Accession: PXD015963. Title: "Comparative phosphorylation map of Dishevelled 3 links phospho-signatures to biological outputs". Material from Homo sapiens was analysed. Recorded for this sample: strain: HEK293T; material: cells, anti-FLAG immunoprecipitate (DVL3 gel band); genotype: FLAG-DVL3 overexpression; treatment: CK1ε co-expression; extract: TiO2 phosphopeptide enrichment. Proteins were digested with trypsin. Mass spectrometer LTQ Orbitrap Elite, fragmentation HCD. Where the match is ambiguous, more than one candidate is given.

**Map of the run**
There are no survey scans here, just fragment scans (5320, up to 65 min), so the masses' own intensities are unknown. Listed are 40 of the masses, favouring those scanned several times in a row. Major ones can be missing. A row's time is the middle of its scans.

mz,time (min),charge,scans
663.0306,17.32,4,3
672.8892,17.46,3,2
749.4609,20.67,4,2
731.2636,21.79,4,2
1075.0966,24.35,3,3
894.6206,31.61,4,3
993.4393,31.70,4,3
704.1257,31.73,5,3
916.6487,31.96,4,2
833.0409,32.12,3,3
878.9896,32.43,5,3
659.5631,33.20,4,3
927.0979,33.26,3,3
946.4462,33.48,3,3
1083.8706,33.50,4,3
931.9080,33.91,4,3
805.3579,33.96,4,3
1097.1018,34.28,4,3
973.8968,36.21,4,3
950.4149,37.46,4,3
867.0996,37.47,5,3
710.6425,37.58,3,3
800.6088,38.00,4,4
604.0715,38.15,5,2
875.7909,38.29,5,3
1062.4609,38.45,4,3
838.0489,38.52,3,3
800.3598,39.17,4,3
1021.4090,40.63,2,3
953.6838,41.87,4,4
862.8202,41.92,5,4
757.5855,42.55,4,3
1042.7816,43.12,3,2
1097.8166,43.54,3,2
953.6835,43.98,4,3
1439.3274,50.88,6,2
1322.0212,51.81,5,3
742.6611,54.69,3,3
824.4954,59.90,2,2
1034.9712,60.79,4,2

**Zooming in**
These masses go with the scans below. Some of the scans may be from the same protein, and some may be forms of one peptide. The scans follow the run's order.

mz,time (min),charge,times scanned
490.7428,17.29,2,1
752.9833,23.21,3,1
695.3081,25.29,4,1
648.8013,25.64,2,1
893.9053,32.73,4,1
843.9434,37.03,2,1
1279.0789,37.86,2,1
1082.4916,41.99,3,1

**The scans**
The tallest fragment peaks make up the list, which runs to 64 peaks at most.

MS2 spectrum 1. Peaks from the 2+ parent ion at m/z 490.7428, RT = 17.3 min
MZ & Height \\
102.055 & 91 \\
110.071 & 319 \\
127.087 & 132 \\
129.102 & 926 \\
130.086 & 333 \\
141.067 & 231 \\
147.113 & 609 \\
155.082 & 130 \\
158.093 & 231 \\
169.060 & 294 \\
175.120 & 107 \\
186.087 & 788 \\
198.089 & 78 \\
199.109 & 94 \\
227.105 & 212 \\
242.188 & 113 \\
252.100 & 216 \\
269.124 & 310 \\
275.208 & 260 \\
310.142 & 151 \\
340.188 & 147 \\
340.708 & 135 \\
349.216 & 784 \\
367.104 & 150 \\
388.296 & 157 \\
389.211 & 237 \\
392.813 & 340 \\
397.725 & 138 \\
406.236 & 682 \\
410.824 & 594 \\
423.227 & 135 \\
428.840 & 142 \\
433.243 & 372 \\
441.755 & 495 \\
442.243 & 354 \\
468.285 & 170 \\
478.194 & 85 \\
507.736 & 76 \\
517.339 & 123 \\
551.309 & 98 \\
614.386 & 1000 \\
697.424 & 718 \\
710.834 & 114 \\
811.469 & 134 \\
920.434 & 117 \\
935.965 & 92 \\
Labelled peaks: 102.06 immonium E | 129.10 y1-H2O | 130.09 y1-NH3 | 147.11 y1 | 158.09 a2 | 169.06 b2-NH3 | 186.09 b2 | 199.11 internal-PE-CO | 227.11 internal-PE | 242.19 internal-LK | 269.12 b3-H3PO4 | 275.21 y2 | 340.19 internal-PEL | 349.22 y6-H3PO4^2 | 367.10 b3 | 388.30 y3 | 406.24 y7-H3PO4^2 | 441.76 precursor-H3PO4^2 | 468.29 internal-PELK | 517.34 y4 | 614.39 y5 | 697.42 y6-H3PO4 | 811.47 y7-H3PO4
Sequence: ANT[Phospho]PELKK
Certainty: very strong
Also possible: none

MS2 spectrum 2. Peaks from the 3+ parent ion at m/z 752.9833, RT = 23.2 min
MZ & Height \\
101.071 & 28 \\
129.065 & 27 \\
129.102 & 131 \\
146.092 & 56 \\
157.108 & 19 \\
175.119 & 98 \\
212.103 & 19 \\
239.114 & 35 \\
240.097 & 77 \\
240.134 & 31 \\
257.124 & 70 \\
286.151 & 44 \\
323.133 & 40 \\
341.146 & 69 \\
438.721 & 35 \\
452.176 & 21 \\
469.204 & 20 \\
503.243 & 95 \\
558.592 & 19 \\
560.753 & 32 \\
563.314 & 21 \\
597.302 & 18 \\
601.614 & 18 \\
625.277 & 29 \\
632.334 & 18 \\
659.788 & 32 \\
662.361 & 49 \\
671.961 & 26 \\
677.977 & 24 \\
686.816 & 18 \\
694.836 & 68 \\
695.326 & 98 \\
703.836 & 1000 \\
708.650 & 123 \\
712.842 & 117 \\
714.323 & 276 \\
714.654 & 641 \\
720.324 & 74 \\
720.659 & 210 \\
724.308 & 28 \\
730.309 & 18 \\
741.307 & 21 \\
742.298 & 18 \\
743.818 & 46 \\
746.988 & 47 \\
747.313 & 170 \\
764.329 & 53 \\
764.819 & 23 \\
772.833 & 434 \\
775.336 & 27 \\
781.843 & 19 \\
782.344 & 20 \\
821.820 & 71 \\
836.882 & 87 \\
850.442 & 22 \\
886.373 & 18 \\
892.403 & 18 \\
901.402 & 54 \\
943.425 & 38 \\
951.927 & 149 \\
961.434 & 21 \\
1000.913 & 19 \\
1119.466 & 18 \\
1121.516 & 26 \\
Labelled peaks: 101.07 a1 | 157.11 y1-H2O | 175.12 y1 | 239.11 b2-H2O | 240.10 b2-NH3 | 257.12 b2 | 286.15 y2-H2O | 341.15 b3-NH3 | 438.72 y6^2 | 469.20 b4-H2O | 503.24 y7^2 | 560.75 y8^2 | 597.30 b5-H2O | 625.28 y9^2 | 659.79 y10-H3PO4^2 | 695.33 b6-NH3 | 720.32 precursor-H3PO4^3 | 724.31 y11-H3PO4^2 | 746.99 precursor-H2O^3 | 747.31 precursor-NH3^3 | 772.83 y12-H3PO4^2 | 821.82 y12^2 | 836.88 y13-H3PO4^2 | 901.40 y14-H3PO4^2 | 951.93 y15-H3PO4^2 | 1000.91 y15^2
Sequence: QQTEKPES[Phospho]EDEWERTER
Certainty: very strong
Also possible: none

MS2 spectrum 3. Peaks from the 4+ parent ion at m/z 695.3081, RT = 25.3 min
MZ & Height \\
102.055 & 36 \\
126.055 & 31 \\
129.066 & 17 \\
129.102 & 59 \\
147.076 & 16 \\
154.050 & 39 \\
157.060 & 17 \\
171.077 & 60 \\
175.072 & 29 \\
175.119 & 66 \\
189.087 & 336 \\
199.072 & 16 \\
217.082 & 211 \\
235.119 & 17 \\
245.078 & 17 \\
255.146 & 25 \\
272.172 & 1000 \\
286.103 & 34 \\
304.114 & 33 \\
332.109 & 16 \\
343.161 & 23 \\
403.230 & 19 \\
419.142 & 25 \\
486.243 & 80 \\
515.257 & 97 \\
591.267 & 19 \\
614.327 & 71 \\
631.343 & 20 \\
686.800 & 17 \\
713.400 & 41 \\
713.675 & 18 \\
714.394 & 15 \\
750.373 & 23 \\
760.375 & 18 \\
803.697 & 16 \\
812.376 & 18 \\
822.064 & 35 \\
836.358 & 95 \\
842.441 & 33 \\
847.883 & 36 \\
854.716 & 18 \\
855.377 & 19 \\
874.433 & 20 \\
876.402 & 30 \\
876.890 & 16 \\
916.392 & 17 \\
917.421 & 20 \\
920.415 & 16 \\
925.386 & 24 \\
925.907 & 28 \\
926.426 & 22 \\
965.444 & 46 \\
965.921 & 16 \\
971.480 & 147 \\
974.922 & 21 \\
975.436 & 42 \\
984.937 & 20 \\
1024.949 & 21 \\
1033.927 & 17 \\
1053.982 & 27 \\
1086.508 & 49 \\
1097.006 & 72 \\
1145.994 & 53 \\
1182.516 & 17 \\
Labelled peaks: 102.06 immonium E | 129.07 internal-GA | 175.12 y1 | 189.09 a2 | 199.07 b2-H2O | 217.08 b2 | 255.15 y2-NH3 | 272.17 y2 | 286.10 b3-H2O | 304.11 b3 | 343.16 internal-VGAD | 515.26 y5 | 591.27 b11-H3PO4^2 | 614.33 y6 | 713.40 y7 | 750.37 y14^2 | 836.36 b23^3 | 842.44 y8 | 854.72 y23^3 | 975.44 b9
Sequence: SESGTDLREHS[Phospho]PSESEKEVVGADPR
Certainty: strong
Also possible: none

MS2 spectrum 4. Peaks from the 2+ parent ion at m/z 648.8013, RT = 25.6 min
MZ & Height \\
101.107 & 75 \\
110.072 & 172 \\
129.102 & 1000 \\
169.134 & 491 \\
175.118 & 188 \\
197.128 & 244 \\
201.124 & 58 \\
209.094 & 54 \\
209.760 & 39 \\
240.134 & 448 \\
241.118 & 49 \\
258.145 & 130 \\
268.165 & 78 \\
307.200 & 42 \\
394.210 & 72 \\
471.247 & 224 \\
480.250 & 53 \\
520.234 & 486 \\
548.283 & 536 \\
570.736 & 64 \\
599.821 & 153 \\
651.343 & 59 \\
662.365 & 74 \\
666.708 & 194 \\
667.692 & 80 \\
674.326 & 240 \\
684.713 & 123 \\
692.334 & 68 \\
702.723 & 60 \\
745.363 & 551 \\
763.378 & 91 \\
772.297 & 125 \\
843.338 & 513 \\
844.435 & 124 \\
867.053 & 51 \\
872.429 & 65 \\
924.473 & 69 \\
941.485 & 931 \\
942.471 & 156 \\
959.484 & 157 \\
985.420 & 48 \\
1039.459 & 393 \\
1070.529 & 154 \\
Labelled peaks: 101.11 a1 | 169.13 internal-PV-CO | 175.12 y1 | 197.13 internal-PV | 240.13 b2-H2O | 241.12 b2-NH3 | 258.15 b2 | 268.17 internal-PVA | 471.25 y9-H3PO4^2 | 520.23 y9^2 | 548.28 y4 | 599.82 precursor-H3PO4^2 | 651.34 b7-H3PO4 | 674.33 y6-H3PO4 | 745.36 y7-H3PO4 | 772.30 y6 | 843.34 y7 | 844.44 y8-H3PO4 | 941.49 y9-H3PO4 | 1039.46 y9 | 1070.53 y10-H3PO4
Sequence: KEPVAGS[Phospho]PFER
Certainty: very strong
Also possible: none

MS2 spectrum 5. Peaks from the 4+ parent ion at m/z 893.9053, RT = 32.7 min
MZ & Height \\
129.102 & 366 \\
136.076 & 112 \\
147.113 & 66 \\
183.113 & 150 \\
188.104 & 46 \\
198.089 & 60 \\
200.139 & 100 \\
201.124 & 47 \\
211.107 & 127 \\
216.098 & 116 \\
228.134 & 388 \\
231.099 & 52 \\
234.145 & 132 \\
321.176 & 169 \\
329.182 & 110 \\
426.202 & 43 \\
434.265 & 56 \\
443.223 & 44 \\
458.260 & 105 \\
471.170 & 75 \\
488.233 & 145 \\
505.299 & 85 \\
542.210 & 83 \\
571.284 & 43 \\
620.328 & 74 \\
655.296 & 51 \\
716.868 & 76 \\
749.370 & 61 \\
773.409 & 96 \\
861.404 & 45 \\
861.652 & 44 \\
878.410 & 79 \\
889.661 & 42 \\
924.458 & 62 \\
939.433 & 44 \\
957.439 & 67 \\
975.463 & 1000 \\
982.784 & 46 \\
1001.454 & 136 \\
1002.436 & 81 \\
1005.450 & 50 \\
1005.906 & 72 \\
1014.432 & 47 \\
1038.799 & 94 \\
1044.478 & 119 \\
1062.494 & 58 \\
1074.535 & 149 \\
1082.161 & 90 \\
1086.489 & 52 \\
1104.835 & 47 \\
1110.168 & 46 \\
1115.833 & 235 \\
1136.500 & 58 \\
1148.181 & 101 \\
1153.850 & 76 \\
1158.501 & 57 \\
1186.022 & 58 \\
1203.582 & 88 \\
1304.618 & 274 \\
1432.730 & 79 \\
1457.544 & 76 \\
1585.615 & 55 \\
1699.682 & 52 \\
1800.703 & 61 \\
Labelled peaks: 129.10 y1-H2O | 136.08 immonium Y | 147.11 y1 | 183.11 internal-LS-H2O | 188.10 internal-NT-CO | 198.09 internal-NT-H2O | 200.14 a2 | 201.12 internal-LS | 211.11 b2-NH3 | 216.10 internal-NT | 228.13 b2 | 231.10 internal-TE | 234.15 y2 | 321.18 y3 | 329.18 b3 | 426.20 b4-NH3 | 434.27 y4 | 443.22 b4 | 458.26 internal-DIKT | 471.17 internal-PEED | 488.23 y9^2 | 505.30 y5 | 542.21 internal-PEEDA | 571.28 b5 | 620.33 y6 | 655.30 internal-PEEDAL | 716.87 y13^2 | 749.37 y7 | 773.41 y14^2 | 878.41 y8 | 889.66 precursor-NH3^4 | 939.43 y24^3 | 957.44 y9-H2O | 975.46 y9 | 1001.45 y26^3 | 1005.91 b17-NH3^2 | 1014.43 b17^2 | 1062.49 y19^2 | 1074.54 y10 | 1082.16 y28^3 | 1115.83 y29^3 | 1153.85 y30^3 | 1203.58 y11 | 1304.62 y12 | 1432.73 y13
Sequence: LNTNQGEYEREDNYGEDIKTEVPEEDALSSK
Certainty: very strong
Also possible: none

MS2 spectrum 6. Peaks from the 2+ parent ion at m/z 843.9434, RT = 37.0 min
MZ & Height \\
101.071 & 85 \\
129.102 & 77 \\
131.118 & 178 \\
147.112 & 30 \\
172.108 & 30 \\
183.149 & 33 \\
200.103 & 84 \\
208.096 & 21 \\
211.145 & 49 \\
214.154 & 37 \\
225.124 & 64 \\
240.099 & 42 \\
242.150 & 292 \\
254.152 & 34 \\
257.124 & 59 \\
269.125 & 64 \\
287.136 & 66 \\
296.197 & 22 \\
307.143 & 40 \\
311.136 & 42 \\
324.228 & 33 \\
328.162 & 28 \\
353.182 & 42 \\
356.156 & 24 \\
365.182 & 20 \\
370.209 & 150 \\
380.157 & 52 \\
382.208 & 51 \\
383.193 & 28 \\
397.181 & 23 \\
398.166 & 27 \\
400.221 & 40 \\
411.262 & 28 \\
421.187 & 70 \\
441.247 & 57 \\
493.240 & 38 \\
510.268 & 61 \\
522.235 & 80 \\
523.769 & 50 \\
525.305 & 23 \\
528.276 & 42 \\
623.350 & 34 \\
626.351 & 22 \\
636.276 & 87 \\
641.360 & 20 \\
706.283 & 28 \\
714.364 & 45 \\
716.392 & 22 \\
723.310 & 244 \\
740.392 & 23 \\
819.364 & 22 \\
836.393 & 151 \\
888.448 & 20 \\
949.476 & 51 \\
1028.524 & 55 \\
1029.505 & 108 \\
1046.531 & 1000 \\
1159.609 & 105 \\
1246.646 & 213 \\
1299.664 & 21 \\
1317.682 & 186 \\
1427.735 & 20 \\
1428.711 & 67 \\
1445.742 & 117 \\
Labelled peaks: 101.07 immonium Q | 129.10 y1-H2O | 147.11 y1 | 172.11 internal-QA-CO | 183.15 internal-LP-CO | 200.10 internal-QA | 211.15 internal-LP | 214.15 a2 | 225.12 b2-NH3 | 242.15 b2 | 257.12 internal-QQ | 269.13 internal-QAS-H2O | 287.14 internal-QAS | 307.14 y2 | 324.23 internal-LPL | 328.16 internal-QQA | 353.18 b3-NH3 | 370.21 b3 | 400.22 internal-QASL | 411.26 internal-SLPL | 421.19 y3 | 441.25 b4 | 510.27 b5-H2O | 522.24 y4 | 523.77 y9^2 | 525.31 internal-PLLSN | 528.28 b5 | 623.35 b6-H2O | 626.35 internal-PLLSNT | 636.28 y5 | 641.36 b6 | 706.28 y6-NH3 | 714.36 y13-H2O^2 | 723.31 y6 | 819.36 y7-NH3 | 836.39 y7 | 949.48 y8 | 1028.52 y9-H2O | 1029.51 y9-NH3 | 1046.53 y9 | 1159.61 y10 | 1246.65 y11 | 1299.66 y12-H2O | 1317.68 y12 | 1427.74 y13-H2O | 1428.71 y13-NH3 | 1445.74 y13
Sequence: LQQASLPLLSNTNC[Carbamidomethyl]K
Certainty: very strong
Also possible: none

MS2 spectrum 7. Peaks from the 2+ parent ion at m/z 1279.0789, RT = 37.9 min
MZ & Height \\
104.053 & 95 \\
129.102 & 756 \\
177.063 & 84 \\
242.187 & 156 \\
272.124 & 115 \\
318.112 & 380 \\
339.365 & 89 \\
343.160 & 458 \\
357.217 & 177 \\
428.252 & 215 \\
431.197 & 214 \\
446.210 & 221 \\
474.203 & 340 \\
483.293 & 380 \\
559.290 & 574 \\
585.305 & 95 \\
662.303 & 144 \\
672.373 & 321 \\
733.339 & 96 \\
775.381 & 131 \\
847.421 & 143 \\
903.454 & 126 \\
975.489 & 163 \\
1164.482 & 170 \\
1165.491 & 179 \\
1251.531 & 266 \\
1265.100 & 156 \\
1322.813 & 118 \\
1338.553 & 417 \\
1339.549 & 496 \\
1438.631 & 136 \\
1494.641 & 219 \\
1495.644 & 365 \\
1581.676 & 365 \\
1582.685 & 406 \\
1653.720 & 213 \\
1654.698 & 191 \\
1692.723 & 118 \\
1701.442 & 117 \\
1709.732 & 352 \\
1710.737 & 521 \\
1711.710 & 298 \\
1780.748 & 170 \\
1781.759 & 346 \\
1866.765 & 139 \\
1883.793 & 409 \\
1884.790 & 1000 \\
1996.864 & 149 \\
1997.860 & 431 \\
Labelled peaks: 104.05 immonium M | 129.10 y1-H2O | 242.19 b2 | 318.11 internal-DAM | 357.22 b3 | 428.25 b4 | 431.20 internal-DAMI | 559.29 b5 | 672.37 b6 | 775.38 b7 | 903.45 b9 | 1654.70 y18 | 1780.75 b19-NH3 | 1781.76 b19-NH3 13C | 1866.77 b20-H2O | 1884.79 b20
Sequence: IKDAMICAGASGVSSCMGDSGGPLVCK
Certainty: strong
Also possible: none

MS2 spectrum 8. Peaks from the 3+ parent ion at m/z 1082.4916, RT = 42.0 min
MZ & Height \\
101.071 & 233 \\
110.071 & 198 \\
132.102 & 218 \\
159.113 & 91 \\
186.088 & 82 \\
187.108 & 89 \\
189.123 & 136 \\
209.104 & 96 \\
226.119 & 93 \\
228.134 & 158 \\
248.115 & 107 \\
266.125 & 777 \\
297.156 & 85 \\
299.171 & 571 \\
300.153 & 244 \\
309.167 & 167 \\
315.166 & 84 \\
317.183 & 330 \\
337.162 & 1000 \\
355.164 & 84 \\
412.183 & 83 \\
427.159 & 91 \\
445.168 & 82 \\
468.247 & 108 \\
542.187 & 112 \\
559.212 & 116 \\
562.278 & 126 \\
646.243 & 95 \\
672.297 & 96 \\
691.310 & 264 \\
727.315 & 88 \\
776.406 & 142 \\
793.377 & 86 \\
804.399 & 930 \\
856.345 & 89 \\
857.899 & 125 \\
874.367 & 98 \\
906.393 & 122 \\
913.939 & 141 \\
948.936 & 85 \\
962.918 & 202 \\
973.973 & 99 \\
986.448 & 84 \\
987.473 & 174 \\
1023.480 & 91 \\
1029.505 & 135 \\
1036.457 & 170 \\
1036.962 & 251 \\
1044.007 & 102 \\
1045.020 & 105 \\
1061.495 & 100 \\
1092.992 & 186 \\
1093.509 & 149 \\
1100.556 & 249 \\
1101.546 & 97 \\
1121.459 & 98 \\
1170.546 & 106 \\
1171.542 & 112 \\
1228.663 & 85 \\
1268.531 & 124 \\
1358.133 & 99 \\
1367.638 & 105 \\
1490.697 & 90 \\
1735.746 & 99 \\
Labelled peaks: 101.07 a2 | 110.07 immonium H | 132.10 y1 | 159.11 internal-SV-CO | 186.09 internal-QG | 187.11 internal-SV | 189.12 y2 | 209.10 internal-AH | 226.12 internal-PQ | 228.13 internal-VQ | 248.12 b3-H2O | 266.13 b3 | 297.16 internal-APQ | 299.17 y3-H2O | 300.15 y3-NH3 | 309.17 a4 | 315.17 internal-SVQ | 317.18 y3 | 337.16 b4 | 355.16 internal-PQE | 445.17 internal-SNQD | 468.25 internal-PQEL | 562.28 b6 | 691.31 b7 | 776.41 a8 | 804.40 b8 | 906.39 b17^2 | 913.94 b18-H3PO4^2 | 962.92 b18^2 | 986.45 y10-H2O | 987.47 b19-H3PO4^2 | 1029.51 b10 | 1036.46 b19^2 | 1036.96 b19^2 13C | 1044.01 b20-H3PO4^2 | 1061.50 y11 | 1092.99 b20^2 | 1100.56 b11 | 1228.66 b12 | 1490.70 y28^2
Sequence: GAHAPQELPQAKGS[Phospho]DDELFLGGSNQDSVQGL
Certainty: very strong
Also possible: none

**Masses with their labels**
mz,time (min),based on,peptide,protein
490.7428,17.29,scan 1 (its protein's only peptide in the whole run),ANT[Phospho]PELKK,ECT2 (rests on one peptide)
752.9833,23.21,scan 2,QQTEKPES[Phospho]EDEWERTER,DHX16
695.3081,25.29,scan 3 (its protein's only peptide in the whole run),SESGTDLREHS[Phospho]PSESEKEVVGADPR,NFX1 (rests on one peptide)
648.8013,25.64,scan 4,KEPVAGS[Phospho]PFER,HIC2
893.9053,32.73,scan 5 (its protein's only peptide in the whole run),LNTNQGEYEREDNYGEDIKTEVPEEDALSSK,TTC14 (rests on one peptide)
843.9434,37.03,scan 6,LQQASLPLLSNTNC[Carbamidomethyl]K,"Chymotrypsinogen A (P00766) of Bos taurus, a contaminant"
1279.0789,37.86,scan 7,IKDAMICAGASGVSSCMGDSGGPLVCK,"Chymotrypsinogen A (P00766) of Bos taurus, a contaminant"
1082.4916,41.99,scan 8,GAHAPQELPQAKGS[Phospho]DDELFLGGSNQDSVQGL,HIC2

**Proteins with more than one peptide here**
- Scans 4 and 8: 2 peptides of Hypermethylated in cancer 2 protein (HIC2, Q96JB3). These scans cover residues 184-214 and 342-352 of its 615 residues.
- Scans 6 and 7: 2 peptides of Chymotrypsinogen A (P00766, Bos taurus), a common contaminant. These scans cover residues 155-169 and 176-202 of its 245 residues.